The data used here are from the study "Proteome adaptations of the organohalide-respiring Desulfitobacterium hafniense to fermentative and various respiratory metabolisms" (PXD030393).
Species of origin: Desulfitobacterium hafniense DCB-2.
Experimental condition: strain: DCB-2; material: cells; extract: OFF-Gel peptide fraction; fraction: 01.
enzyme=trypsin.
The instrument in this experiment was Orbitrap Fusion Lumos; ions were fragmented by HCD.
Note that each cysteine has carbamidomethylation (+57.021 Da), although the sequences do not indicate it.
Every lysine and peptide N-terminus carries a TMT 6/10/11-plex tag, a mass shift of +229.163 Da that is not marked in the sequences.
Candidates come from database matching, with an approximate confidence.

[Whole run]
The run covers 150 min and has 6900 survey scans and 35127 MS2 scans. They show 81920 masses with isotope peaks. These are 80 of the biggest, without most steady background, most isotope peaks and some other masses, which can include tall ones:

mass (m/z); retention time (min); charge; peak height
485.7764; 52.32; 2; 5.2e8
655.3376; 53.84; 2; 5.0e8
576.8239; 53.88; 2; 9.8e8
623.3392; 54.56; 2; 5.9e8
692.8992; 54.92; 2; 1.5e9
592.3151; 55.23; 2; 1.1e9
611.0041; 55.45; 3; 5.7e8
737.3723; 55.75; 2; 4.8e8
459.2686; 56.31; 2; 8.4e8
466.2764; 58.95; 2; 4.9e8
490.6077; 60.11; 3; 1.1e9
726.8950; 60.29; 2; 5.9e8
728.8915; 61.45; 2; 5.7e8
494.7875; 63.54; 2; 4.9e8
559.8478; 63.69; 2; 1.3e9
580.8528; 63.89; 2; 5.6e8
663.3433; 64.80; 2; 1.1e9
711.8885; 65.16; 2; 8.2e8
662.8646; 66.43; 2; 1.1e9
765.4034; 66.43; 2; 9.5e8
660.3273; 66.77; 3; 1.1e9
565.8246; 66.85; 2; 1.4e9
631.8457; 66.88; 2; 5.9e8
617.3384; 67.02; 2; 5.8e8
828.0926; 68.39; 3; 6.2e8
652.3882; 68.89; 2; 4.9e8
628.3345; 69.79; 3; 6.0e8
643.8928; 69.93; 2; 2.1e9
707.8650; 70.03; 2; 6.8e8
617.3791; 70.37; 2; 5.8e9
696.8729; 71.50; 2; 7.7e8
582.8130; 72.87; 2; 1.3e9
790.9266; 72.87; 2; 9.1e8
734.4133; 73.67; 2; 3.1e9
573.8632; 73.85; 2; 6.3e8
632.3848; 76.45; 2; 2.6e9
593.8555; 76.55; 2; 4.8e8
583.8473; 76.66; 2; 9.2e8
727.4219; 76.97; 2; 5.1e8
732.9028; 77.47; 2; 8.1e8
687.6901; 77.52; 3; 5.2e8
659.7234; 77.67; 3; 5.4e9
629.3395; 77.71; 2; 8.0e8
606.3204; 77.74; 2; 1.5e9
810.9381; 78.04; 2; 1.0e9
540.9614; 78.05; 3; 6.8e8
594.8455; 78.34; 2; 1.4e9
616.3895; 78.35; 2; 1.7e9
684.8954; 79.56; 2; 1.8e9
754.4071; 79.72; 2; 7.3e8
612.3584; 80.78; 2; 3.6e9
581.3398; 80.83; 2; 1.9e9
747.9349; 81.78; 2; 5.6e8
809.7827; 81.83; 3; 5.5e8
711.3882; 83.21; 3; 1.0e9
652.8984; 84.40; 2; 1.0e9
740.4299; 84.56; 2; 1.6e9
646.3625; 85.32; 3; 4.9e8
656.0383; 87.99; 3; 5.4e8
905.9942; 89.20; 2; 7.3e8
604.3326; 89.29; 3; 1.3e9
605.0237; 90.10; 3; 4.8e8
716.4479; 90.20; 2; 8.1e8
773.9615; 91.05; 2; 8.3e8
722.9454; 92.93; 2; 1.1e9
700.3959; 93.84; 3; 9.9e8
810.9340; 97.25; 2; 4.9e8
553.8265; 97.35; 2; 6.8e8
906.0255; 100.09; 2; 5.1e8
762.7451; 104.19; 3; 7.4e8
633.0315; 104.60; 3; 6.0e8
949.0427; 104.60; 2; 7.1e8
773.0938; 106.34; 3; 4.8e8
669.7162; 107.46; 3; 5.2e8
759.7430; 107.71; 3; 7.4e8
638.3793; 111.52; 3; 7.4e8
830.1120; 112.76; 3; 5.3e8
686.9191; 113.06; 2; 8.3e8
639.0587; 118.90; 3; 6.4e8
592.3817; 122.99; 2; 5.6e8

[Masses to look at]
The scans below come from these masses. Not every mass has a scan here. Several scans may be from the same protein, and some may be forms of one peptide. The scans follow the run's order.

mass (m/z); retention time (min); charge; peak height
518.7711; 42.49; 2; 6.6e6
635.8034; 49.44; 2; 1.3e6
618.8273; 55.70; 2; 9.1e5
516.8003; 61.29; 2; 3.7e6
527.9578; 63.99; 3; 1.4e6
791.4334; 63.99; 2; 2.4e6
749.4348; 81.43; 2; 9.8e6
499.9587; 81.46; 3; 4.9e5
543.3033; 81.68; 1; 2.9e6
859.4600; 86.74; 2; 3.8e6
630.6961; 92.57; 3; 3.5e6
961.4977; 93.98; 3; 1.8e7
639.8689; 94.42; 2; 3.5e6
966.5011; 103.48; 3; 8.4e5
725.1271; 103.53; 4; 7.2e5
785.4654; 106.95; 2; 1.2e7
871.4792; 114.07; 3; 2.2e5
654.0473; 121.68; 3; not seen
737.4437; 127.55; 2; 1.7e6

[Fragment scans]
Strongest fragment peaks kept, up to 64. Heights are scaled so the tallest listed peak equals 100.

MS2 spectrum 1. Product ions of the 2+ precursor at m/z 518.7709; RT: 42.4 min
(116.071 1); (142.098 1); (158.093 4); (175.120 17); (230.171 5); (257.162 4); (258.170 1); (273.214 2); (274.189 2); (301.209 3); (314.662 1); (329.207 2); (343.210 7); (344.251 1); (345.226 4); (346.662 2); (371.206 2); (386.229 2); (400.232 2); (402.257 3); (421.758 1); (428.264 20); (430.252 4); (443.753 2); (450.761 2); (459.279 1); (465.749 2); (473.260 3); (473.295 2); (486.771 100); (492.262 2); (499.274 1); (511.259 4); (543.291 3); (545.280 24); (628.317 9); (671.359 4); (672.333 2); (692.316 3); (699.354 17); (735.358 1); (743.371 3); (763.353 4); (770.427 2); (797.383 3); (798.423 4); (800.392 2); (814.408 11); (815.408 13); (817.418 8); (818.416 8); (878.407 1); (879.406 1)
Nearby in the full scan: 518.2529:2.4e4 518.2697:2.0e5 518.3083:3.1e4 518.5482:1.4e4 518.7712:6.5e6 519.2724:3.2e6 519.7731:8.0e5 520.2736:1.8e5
Candidate: AEDM[Oxidation]AVR (confidence 0.99)
From: Lipid II isoglutaminyl synthase (glutamine-hydrolyzing) subunit MurT (murT, B8G283)
Peaks accounted for:
158.093: y_1-NH3+
175.120: y_1+
230.171: cleaved tag
257.162: y_2-NH3+
273.214: a_1+
274.189: y_2+
301.209: b_1+
345.226: y_3+
402.257: a_2+
428.264: y_4-CH4SO+
430.252: b_2+
486.771: prec-CH4SO++
492.262: y_4+
543.291: y_5-CH4SO+
545.280: b_3+
628.317: b_4-CH4SO+
672.333: y_6-CH4SO+
692.316: b_4+
699.354: b_5-CH4SO+
735.358: a_5+
763.353: b_5+
798.423: b_6-CH4SO+

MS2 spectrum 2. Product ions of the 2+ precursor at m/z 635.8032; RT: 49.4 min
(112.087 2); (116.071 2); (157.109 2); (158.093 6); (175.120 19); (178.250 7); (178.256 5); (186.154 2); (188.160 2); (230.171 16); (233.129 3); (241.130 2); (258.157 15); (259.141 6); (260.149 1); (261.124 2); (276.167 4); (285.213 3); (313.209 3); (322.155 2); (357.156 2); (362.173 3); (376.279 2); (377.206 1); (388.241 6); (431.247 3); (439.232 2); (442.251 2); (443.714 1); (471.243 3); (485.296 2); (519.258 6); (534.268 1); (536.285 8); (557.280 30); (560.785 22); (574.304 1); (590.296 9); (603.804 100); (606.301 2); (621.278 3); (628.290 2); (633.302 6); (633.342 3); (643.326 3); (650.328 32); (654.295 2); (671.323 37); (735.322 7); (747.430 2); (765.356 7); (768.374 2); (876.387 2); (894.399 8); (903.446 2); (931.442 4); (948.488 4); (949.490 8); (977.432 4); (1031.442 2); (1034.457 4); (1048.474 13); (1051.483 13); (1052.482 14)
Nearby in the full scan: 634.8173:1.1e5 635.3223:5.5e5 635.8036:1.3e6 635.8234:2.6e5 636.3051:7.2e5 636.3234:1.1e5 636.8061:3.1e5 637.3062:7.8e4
Candidate: M[Oxidation]EDNPYTR (confidence 0.99)
From: DUF2577 domain-containing protein (Dhaf_4810, B8FZ53)
Peaks accounted for:
112.087: imm R-NH3
157.109: y_1-H2O+
158.093: y_1-NH3+
175.120: y_1+
230.171: cleaved tag
258.157: y_2-H2O+
259.141: y_2-NH3+
276.167: y_2+
362.173: internal PYT
377.206: b_1+
439.232: y_3+
442.251: b_2-CH4SO+
519.258: y_4-NH3+
536.285: y_4+
557.280: b_3-CH4SO+
603.804: prec-CH4SO++
621.278: b_3+
633.302: y_5-NH3+
650.328: y_5+
671.323: b_4-CH4SO+
735.322: b_4+
765.356: y_6+
768.374: b_5-CH4SO+
876.387: y_7-H2O+
894.399: y_7+
931.442: b_6-CH4SO+
977.432: b_6-H2O+

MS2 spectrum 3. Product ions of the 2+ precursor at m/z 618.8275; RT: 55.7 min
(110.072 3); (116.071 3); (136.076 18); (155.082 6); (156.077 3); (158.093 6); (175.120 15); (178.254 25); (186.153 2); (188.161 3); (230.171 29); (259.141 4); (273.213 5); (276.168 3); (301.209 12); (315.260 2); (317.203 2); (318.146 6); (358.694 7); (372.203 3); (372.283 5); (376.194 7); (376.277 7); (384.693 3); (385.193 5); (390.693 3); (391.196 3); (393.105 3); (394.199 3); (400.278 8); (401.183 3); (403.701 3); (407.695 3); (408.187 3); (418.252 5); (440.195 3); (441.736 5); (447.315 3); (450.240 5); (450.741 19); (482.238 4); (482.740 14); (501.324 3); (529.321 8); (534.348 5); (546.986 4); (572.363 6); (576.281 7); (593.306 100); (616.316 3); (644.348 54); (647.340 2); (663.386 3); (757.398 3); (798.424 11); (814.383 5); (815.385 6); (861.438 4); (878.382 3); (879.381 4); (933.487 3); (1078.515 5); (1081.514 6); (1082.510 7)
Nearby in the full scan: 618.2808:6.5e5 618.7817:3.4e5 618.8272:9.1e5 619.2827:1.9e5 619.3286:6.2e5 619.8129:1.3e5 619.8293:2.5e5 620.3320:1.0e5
Candidate: AVEDPGYTR (confidence 0.99)
From: Transcriptional regulator, GntR family with aminotransferase domain (Dhaf_1076, B8FZR2)
Peaks accounted for:
136.076: imm Y
155.082: internal PG
158.093: y_1-NH3+
175.120: y_1+
230.171: cleaved tag
259.141: y_2-NH3+
273.213: a_1+
276.168: y_2+
301.209: b_1+
318.146: internal PGY
372.283: a_2+
400.278: b_2+
501.324: a_3+
529.321: b_3+
576.281: y_5-NH3+
593.306: y_5+
644.348: b_4+
798.424: b_6+

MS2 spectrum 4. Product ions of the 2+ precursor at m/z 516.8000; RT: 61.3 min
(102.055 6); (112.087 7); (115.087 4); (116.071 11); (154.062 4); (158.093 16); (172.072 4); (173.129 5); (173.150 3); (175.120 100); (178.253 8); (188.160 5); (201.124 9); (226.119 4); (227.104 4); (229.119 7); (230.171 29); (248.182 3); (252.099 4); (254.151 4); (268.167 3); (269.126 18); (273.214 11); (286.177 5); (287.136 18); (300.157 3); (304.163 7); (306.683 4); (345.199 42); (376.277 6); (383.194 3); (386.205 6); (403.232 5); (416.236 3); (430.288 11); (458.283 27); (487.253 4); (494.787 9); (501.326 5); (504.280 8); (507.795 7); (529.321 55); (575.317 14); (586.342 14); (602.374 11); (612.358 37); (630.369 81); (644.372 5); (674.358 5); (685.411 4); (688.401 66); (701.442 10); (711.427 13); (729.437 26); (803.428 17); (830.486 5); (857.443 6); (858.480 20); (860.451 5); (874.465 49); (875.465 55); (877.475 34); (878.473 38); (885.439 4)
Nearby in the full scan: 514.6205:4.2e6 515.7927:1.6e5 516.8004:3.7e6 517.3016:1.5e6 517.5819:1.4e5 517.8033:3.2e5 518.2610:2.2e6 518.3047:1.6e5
Candidate: DLATVER (confidence 0.99)
From: Uncharacterized protein (Dhaf_1548, B8FP73)
Peaks accounted for:
102.055: imm E
112.087: imm R-NH3
158.093: y_1-NH3+
173.129: internal TV-CO
175.120: y_1+
201.124: internal TV
229.119: internal VE
230.171: cleaved tag
268.167: internal LAT-H2O
286.177: internal LAT
287.136: y_2-NH3+
304.163: y_2+
345.199: b_1+
386.205: y_3-NH3+
403.232: y_3+
430.288: a_2+
458.283: b_2+
487.253: y_4-NH3+
501.326: a_3+
504.280: y_4+
507.795: prec-H2O++
529.321: b_3+
575.317: y_5+
602.374: a_4+
612.358: b_4-H2O+
630.369: b_4+
688.401: y_6+
701.442: a_5+
711.427: b_5-H2O+
729.437: b_5+
830.486: a_6+
858.480: b_6+

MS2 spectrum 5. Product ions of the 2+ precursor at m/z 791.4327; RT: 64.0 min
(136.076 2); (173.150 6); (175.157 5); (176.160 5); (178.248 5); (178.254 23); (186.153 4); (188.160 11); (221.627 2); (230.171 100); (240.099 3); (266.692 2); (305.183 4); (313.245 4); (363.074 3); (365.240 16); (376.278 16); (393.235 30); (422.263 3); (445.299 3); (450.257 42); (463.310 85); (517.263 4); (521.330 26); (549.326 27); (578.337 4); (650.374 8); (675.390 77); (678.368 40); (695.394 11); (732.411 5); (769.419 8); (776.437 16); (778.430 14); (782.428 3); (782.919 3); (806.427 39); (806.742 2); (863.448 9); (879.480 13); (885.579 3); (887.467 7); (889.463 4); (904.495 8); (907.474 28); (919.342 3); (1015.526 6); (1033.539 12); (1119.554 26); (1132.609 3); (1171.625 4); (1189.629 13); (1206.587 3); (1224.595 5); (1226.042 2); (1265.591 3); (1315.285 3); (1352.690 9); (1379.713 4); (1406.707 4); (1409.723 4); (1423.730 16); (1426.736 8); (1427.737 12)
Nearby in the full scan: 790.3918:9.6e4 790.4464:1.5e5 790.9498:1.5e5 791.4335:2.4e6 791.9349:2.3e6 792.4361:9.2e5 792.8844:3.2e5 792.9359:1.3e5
Candidate: YGVEQTPDSK (confidence 0.99)
From: Lipid II isoglutaminyl synthase (glutamine-hydrolyzing) subunit MurT (murT, B8G283)
Peaks accounted for:
136.076: imm Y
230.171: cleaved tag
365.240: a_1+
376.278: y_1+
393.235: b_1+
422.263: a_2+
445.299: y_2-H2O+
450.257: b_2+
463.310: y_2+
521.330: a_3+
549.326: b_3+
578.337: y_3+
650.374: a_4+
675.390: y_4+
678.368: b_4+
776.437: y_5+
778.430: a_5+
782.428: prec-H2O++
782.919: prec-NH3++
806.427: b_5+
879.480: a_6+
887.467: y_6-NH3+
889.463: b_6-H2O+
904.495: y_6+
907.474: b_6+
1015.526: y_7-H2O+
1033.539: y_7+
1119.554: b_8+
1132.609: y_8+
1171.625: y_9-H2O+
1189.629: y_9+
1206.587: b_9+

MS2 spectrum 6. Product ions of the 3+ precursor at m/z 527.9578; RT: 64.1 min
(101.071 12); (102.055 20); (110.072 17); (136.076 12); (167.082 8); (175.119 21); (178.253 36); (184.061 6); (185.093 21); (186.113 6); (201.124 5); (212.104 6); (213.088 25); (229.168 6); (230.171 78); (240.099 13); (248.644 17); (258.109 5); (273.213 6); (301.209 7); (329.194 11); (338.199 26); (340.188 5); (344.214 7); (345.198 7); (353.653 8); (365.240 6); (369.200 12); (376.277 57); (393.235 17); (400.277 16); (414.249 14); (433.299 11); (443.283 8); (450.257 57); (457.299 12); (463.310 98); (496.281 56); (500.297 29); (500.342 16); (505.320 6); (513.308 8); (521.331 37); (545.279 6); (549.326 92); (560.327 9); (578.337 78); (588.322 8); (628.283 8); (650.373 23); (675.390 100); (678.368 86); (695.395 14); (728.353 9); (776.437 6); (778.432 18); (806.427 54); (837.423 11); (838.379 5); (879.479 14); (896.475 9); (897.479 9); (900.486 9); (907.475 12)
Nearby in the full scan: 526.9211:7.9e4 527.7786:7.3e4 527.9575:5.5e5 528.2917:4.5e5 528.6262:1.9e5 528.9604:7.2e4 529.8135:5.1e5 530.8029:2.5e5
The same neutral mass as scan 5, in a different charge state and at about the same time. Recurring here: that scan's b_4+, b_5+, b_6+, y_1+, y_2+, y_3+, y_4+ and y_5+.
Candidate: YGVEQTPDSK (confidence 0.99)
From: Lipid II isoglutaminyl synthase (glutamine-hydrolyzing) subunit MurT (murT, B8G283)
Peaks accounted for:
101.071: imm Q
102.055: imm E
136.076: imm Y
185.093: internal PD-CO
213.088: internal PD
230.171: cleaved tag
240.099: internal EQ-H2O
258.109: internal EQ
329.194: y_4-H2O++
338.199: y_4++
365.240: a_1+
376.277: y_1+
393.235: b_1+
450.257: b_2+
463.310: y_2+
521.331: a_3+
549.326: b_3+
560.327: y_3-H2O+
578.337: y_3+
650.373: a_4+
675.390: y_4+
678.368: b_4+
776.437: y_5+
778.432: a_5+
806.427: b_5+
879.479: a_6+
907.475: b_6+

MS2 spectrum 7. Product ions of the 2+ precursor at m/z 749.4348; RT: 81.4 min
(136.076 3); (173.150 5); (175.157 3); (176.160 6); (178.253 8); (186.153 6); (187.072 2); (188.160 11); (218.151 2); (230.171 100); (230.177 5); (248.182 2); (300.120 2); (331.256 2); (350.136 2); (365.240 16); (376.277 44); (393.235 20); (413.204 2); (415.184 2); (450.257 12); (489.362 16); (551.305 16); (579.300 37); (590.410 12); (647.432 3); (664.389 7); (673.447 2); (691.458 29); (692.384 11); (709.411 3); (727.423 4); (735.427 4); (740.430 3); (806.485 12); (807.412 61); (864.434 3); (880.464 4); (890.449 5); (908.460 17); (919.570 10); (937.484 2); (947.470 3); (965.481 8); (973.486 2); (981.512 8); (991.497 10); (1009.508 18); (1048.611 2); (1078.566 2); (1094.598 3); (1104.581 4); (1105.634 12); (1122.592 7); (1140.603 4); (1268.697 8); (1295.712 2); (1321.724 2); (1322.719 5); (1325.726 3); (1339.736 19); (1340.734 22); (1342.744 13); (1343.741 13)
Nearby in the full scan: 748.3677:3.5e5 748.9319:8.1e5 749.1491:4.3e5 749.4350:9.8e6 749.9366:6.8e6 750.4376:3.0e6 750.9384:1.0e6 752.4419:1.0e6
Candidate: YGELDTTIK (confidence 0.99)
From: Lipid II isoglutaminyl synthase (glutamine-hydrolyzing) subunit MurT (murT, B8G283)
Peaks accounted for:
136.076: imm Y
187.072: internal GE
230.171: cleaved tag
365.240: a_1+
376.277: y_1+
393.235: b_1+
415.184: internal GELD
450.257: b_2+
489.362: y_2+
551.305: a_3+
579.300: b_3+
590.410: y_3+
664.389: a_4+
673.447: y_4-H2O+
691.458: y_4+
692.384: b_4+
740.430: prec-H2O++
806.485: y_5+
807.412: b_5+
880.464: a_6+
890.449: b_6-H2O+
908.460: b_6+
919.570: y_6+
981.512: a_7+
991.497: b_7-H2O+
1009.508: b_7+
1048.611: y_7+
1094.598: a_8+
1104.581: b_8-H2O+
1105.634: y_8+
1122.592: b_8+

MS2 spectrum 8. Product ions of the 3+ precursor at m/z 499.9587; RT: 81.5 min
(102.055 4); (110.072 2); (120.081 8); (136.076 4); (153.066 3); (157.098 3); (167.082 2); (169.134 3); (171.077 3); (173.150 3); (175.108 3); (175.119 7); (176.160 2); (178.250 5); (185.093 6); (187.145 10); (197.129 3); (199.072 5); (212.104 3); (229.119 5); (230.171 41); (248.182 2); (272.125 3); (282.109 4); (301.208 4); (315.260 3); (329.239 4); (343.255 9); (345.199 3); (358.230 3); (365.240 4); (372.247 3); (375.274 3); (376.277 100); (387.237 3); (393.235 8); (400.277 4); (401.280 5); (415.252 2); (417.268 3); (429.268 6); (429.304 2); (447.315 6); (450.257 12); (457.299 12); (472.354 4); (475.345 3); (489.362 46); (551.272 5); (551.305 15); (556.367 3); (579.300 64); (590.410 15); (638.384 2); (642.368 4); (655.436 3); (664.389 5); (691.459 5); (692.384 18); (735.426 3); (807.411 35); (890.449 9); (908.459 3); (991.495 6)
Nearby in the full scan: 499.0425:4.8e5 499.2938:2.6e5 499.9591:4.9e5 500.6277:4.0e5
The same neutral mass as scan 7, at another charge and at about the same time. Shared peaks include scan 7's b_3+, b_4+, b_5+, b_6+, y_1+, y_2+, y_3+ and y_4+.
Candidate: YGELDTTIK (confidence 0.99)
From: Lipid II isoglutaminyl synthase (glutamine-hydrolyzing) subunit MurT (murT, B8G283)
Peaks accounted for:
102.055: imm E
136.076: imm Y
229.119: internal LD
230.171: cleaved tag
365.240: a_1+
376.277: y_1+
393.235: b_1+
450.257: b_2+
489.362: y_2+
551.305: a_3+
579.300: b_3+
590.410: y_3+
664.389: a_4+
691.459: y_4+
692.384: b_4+
807.411: b_5+
890.449: b_6-H2O+
908.459: b_6+
991.495: b_7-H2O+

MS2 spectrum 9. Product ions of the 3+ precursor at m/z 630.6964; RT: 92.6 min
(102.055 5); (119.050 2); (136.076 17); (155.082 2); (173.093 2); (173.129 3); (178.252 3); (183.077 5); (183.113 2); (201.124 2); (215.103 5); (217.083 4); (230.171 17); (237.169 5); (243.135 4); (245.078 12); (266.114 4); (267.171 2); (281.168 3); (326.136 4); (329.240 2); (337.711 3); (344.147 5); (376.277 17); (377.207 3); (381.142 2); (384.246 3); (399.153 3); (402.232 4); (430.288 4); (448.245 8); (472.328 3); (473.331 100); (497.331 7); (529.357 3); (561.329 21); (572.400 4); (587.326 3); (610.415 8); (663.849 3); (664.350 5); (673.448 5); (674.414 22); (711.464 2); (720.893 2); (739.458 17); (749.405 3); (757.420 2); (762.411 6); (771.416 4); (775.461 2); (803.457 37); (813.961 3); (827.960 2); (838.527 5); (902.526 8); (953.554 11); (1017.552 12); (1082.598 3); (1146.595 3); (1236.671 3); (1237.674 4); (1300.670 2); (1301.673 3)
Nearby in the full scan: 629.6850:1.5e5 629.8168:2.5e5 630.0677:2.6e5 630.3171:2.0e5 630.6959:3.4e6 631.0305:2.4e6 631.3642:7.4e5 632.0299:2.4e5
Candidate: M[Oxidation]ALLEVDEATVPK (confidence 0.99)
From: Lipid II isoglutaminyl synthase (glutamine-hydrolyzing) subunit MurT (murT, B8G283)
Peaks accounted for:
102.055: imm E
155.082: internal AT-H2O
173.093: internal AT
173.129: internal TV-CO
183.113: internal TV-H2O
201.124: internal TV
215.103: internal VD
217.083: internal DE-CO
230.171: cleaved tag
237.169: y_2++
243.135: internal LE
245.078: internal DE
326.136: internal EVD-H2O
344.147: internal EVD
376.277: y_1+
377.207: b_1+
384.246: b_2-CH4SO+
448.245: b_2+
473.331: y_2+
497.331: b_3-CH4SO+
561.329: b_3+
572.400: y_3+
610.415: b_4-CH4SO+
673.448: y_4+
674.414: b_4+
739.458: b_5-CH4SO+
775.461: a_5+
803.457: b_5+
838.527: b_6-CH4SO+
902.526: b_6+
953.554: b_7-CH4SO+
1017.552: b_7+
1082.598: b_8-CH4SO+
1146.595: b_8+
1300.670: b_10-H2O+
1301.673: b_10-H2O+ isotope

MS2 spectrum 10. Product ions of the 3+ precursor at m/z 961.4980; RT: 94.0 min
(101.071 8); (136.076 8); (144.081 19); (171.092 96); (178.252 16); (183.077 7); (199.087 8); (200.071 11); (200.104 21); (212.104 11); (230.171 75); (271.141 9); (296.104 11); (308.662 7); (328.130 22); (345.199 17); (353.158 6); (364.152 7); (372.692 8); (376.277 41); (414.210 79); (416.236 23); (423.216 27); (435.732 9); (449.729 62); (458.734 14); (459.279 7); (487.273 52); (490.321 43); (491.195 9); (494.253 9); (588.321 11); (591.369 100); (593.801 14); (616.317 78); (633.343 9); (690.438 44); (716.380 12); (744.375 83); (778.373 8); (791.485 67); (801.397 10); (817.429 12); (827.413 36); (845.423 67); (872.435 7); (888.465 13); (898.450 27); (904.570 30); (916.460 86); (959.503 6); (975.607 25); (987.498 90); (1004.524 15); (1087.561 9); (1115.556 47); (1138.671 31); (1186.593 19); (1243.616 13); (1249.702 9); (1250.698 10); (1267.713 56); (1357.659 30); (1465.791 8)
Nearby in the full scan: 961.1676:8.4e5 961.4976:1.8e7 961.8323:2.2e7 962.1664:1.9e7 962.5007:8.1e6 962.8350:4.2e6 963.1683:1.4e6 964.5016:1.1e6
Candidate: MNLEQAFHESSAGLLVTDADFK via the M+1 peak (confidence 0.60)
From: PAS domain-containing protein (Dhaf_2274, B8FSU4), if the peptide is right
Peaks accounted for:
817.429: a_5+
827.413: b_5-H2O+
845.423: b_5+
888.465: a_6+
898.450: b_6-H2O+
916.460: b_6+
1250.698: y_9+
1465.791: y_12+

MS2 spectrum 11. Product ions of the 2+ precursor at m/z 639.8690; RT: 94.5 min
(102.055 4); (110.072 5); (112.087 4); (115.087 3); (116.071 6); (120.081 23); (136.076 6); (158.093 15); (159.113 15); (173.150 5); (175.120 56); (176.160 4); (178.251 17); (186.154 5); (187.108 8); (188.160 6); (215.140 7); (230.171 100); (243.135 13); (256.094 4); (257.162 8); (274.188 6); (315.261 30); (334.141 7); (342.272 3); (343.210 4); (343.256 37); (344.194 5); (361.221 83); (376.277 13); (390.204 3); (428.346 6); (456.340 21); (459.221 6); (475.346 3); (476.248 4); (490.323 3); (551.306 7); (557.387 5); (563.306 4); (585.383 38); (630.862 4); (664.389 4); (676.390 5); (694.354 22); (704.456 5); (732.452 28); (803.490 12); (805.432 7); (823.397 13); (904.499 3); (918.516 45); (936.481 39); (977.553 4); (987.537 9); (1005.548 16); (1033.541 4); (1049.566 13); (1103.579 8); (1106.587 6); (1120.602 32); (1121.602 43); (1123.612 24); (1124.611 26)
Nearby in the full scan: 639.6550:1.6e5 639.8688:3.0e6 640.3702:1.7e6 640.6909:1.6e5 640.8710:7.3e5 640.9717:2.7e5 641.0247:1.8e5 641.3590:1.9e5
Candidate: IIEFADSVR (confidence 0.99)
From: UPF0597 protein DSY1109 (DSY1109, Q24YJ4)
Peaks accounted for:
102.055: imm E
112.087: imm R-NH3
120.081: imm F
158.093: y_1-NH3+
159.113: internal SV-CO
175.120: y_1+
187.108: internal SV
215.140: internal IE-CO
230.171: cleaved tag
243.135: internal IE
257.162: y_2-NH3+
274.188: y_2+
315.261: a_1+
334.141: internal FAD
343.210: y_3-H2O+
343.256: b_1+
344.194: y_3-NH3+
361.221: y_3+
390.204: internal IEF
428.346: a_2+
456.340: b_2+
459.221: y_4-NH3+
476.248: y_4+
557.387: a_3+
585.383: b_3+
630.862: prec-H2O++
694.354: y_6+
704.456: a_4+
732.452: b_4+
803.490: b_5+
823.397: y_7+
918.516: b_6+
936.481: y_8+
977.553: a_7+
987.537: b_7-H2O+
1005.548: b_7+

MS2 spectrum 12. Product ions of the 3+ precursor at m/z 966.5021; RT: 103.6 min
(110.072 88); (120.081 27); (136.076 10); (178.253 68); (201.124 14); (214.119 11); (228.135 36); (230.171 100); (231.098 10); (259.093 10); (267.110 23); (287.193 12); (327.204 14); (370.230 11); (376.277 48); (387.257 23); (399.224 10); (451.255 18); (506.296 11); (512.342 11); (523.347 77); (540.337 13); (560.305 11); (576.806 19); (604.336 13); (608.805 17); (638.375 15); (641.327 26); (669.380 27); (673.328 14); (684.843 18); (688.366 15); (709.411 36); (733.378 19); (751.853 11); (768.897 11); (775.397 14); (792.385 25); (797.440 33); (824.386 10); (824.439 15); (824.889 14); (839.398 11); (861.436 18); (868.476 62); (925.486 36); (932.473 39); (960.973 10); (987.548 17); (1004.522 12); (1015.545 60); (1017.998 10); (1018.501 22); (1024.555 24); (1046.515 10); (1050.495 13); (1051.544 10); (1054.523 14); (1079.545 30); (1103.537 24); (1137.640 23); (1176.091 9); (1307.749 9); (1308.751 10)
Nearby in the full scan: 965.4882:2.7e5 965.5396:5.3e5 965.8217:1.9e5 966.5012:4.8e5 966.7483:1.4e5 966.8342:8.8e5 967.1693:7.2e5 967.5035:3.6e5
Candidate: M[Oxidation]NLEQAFHESSAGLLVTDADFK (confidence 0.99)
From: PAS domain-containing protein (Dhaf_2274, B8FSU4)
Peaks accounted for:
110.072: imm H
120.081: imm F
230.171: cleaved tag
376.277: y_1+
523.347: y_2+
540.337: b_3-CH4SO+
604.336: b_3+
608.805: b_8++
638.375: y_3+
669.380: b_4-CH4SO+
673.328: b_9++
709.411: y_4+
733.378: b_4+
751.853: b_11-NH3++
797.440: b_5-CH4SO+
824.386: b_13++
824.439: y_5+
824.889: b_13++ isotope
861.436: b_5+
868.476: b_6-CH4SO+
925.486: y_6+
932.473: b_6+
1015.545: b_7-CH4SO+
1024.555: y_7+
1051.544: a_7+
1079.545: b_7+
1137.640: y_8+
1307.749: y_10+
1308.751: y_10+ isotope

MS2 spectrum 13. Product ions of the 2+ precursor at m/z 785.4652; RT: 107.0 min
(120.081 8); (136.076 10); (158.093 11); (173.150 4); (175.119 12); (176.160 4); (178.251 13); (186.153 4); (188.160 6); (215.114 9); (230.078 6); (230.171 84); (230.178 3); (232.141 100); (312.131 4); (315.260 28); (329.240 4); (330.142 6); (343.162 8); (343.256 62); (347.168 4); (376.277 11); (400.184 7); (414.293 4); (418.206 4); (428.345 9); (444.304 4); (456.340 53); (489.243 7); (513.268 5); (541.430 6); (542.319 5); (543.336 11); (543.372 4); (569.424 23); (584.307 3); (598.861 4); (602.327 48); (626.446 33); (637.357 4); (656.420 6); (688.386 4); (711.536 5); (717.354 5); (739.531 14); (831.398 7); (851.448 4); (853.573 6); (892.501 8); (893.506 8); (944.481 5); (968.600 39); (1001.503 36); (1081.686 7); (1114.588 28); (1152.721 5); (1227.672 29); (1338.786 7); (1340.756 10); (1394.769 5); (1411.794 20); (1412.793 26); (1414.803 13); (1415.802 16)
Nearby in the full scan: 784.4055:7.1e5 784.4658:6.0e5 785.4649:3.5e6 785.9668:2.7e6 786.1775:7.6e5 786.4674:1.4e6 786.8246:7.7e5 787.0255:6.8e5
Candidate: LLIGINDLAADGR (confidence 0.99)
From: Lipid II isoglutaminyl synthase (glutamine-hydrolyzing) subunit MurT (murT, B8G283)
Peaks accounted for:
158.093: y_1-NH3+
175.119: y_1+
215.114: y_2-NH3+
230.078: internal ND
230.171: cleaved tag
232.141: y_2+
315.260: a_1+
330.142: y_3-NH3+
343.162: internal IND
343.256: b_1+
347.168: y_3+
400.184: internal GIND
418.206: y_4+
428.345: a_2+
456.340: b_2+
489.243: y_5+
541.430: a_3+
569.424: b_3+
602.327: y_6+
626.446: b_4+
711.536: a_5+
717.354: y_7+
739.531: b_5+
831.398: y_8+
853.573: b_6+
944.481: y_9+
968.600: b_7+
1001.503: y_10+
1081.686: b_8+
1114.588: y_11+
1152.721: b_9+
1227.672: y_12+
1338.786: b_11+

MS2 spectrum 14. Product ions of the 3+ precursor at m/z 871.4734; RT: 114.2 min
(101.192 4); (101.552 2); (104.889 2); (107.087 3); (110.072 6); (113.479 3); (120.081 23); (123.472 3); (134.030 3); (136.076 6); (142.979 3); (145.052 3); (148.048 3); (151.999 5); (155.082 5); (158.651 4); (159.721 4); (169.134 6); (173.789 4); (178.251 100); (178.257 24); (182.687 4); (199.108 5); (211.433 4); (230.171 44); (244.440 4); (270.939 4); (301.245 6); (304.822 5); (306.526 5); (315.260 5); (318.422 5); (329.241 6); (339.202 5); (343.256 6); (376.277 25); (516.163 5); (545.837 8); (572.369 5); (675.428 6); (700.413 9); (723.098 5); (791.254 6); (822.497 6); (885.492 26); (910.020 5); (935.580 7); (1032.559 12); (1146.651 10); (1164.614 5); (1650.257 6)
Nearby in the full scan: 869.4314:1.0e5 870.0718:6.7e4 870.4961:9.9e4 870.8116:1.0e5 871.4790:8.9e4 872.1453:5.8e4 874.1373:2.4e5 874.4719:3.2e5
Candidate: VLEEGQFLCGN[Deamidated]QALFAEVK via the M+1 peak (confidence 0.50) or VLEEGQFLCGNQALFAEVK via the M+2 peak (confidence 0.25) or VLEEGQFLCGNQ[Deamidated]ALFAEVK via the M+1 peak (confidence 0.15)
Either deamidation, or the instrument picked a heavier isotope.
From: Uncharacterized protein (Dhaf_1548, B8FP73)
Peaks accounted for, taking the likeliest candidate:
120.081: imm F
230.171: cleaved tag
301.245: a_1+
329.241: b_1+
376.277: y_1+
675.428: y_4+
700.413: b_4+
822.497: y_5+
885.492: b_6+
935.580: y_6+
1032.559: b_7+

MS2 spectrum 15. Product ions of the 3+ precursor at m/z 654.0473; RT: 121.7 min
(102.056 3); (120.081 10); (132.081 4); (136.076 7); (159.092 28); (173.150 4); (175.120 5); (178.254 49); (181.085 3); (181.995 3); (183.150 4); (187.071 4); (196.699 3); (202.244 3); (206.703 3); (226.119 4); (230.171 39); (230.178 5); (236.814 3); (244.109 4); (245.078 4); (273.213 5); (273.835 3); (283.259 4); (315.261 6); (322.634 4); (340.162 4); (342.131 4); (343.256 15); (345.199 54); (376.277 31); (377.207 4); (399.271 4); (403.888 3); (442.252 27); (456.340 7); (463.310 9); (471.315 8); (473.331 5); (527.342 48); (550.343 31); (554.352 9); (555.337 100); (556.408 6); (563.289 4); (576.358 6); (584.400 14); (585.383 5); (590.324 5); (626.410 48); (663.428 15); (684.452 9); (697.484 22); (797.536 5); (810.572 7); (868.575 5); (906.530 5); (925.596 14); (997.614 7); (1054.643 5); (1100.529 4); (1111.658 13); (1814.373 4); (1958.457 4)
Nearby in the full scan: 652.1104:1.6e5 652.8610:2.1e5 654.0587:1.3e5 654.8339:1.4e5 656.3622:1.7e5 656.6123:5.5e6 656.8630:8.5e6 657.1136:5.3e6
Candidate: ILEVIAEVCQAEK (confidence 0.90)
From: UPF0597 protein DSY1109 (DSY1109, Q24YJ4)
Peaks accounted for:
102.056: imm E
230.171: cleaved tag
315.261: a_1+
343.256: b_1+
376.277: y_1+
456.340: b_2+
576.358: y_3+
585.383: b_3+
684.452: b_4+
797.536: b_5+
868.575: b_6+
997.614: b_7+

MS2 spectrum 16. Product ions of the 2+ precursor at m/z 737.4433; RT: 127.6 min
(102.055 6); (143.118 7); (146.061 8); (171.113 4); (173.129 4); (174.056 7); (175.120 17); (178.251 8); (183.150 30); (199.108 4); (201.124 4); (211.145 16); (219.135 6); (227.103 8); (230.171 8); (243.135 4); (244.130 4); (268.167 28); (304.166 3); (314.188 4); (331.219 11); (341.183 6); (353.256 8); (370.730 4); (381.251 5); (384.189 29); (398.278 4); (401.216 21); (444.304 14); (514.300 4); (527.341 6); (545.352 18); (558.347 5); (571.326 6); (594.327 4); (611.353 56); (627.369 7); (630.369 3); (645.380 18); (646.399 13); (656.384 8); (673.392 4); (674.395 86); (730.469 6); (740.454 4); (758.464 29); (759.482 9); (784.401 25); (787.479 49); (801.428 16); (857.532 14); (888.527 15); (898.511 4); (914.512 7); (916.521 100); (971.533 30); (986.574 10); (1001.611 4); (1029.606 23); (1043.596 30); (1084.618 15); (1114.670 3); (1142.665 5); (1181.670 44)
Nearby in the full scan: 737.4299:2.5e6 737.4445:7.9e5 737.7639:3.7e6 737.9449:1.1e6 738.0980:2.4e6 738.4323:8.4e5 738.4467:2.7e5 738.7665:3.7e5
Candidate: LSQSLVEGVLSL (confidence 0.99)
From: Transcriptional regulator, GntR family with aminotransferase domain (Dhaf_1076, B8FZR2)
Peaks accounted for:
102.055: imm E
201.124: y_2-H2O+
219.135: y_2+
230.171: cleaved tag
558.347: b_3+
627.369: b_4-H2O+
645.380: b_4+
730.469: a_5+
740.454: b_5-H2O+
758.464: b_5+
857.532: b_6+
986.574: b_7+
1043.596: b_8+
1114.670: a_9+
1142.665: b_9+
Likely interfering peptide: TLTELELPLGLWPLPER/3 at m/z 736.10, with y_1+ 175.120, y_3+ 401.216, b_2+ 444.304, y_4+ 514.300, b_3+ 545.352, y_5+ 611.353, b_4+ 674.395, b_5+ 787.479, b_6+ 916.521, b_7+ 1029.606

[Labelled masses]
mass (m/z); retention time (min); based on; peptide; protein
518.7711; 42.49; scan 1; AEDM[Oxidation]AVR; murT
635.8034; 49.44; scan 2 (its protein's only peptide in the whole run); M[Oxidation]EDNPYTR; DUF2577 domain-containing protein (B8FZ53) (rests on one peptide)
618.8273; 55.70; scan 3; AVEDPGYTR; Transcriptional regulator, GntR family with aminotransferase domain (B8FZR2)
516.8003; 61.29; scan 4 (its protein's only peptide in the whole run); DLATVER; Uncharacterized protein (B8FP73) (rests on one peptide)
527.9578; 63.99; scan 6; YGVEQTPDSK; murT
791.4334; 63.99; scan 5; YGVEQTPDSK; murT
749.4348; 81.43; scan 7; YGELDTTIK; murT
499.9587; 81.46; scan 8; YGELDTTIK; murT
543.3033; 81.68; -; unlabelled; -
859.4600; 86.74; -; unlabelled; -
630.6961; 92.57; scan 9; M[Oxidation]ALLEVDEATVPK; murT
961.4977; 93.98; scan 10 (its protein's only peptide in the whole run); MNLEQAFHESSAGLLVTDADFK via the M+1 peak (uncertain); PAS domain-containing protein (B8FSU4), if the peptide is right (rests on one peptide)
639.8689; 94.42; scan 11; IIEFADSVR; DSY1109
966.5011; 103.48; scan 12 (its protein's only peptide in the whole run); M[Oxidation]NLEQAFHESSAGLLVTDADFK; PAS domain-containing protein (B8FSU4) (rests on one peptide)
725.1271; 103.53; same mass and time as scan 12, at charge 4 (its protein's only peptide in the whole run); M[Oxidation]NLEQAFHESSAGLLVTDADFK; PAS domain-containing protein (B8FSU4) (rests on one peptide)
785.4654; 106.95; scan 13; LLIGINDLAADGR; murT
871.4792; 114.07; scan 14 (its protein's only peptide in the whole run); VLEEGQFLCGN[Deamidated]QALFAEVK via the M+1 peak (uncertain); Uncharacterized protein (B8FP73) (rests on one peptide)
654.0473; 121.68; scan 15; ILEVIAEVCQAEK; DSY1109
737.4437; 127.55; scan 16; LSQSLVEGVLSL; Transcriptional regulator, GntR family with aminotransferase domain (B8FZR2)

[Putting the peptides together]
- Scans 1, 5, 6, 7, 8, 9 and 13: 5 peptides of Lipid II isoglutaminyl synthase (glutamine-hydrolyzing) subunit MurT (murT, B8G283). These scans cover residues 123-135, 158-166, 200-209, 357-369 and 399-405 of its 476 residues.
- Scans 3 and 16: 2 peptides of Transcriptional regulator, GntR family with aminotransferase domain (Dhaf_1076, B8FZR2). These scans cover residues 196-204 and 461-472 of its 472 residues.
- Scans 4 and 14: 2 peptides of Uncharacterized protein (Dhaf_1548, B8FP73). These scans cover residues 204-210 and 225-243 of its 299 residues.
- Scans 11 and 15: 2 peptides of UPF0597 protein DSY1109 (DSY1109, Q24YJ4). These scans cover residues 93-105 and 186-194 of its 430 residues.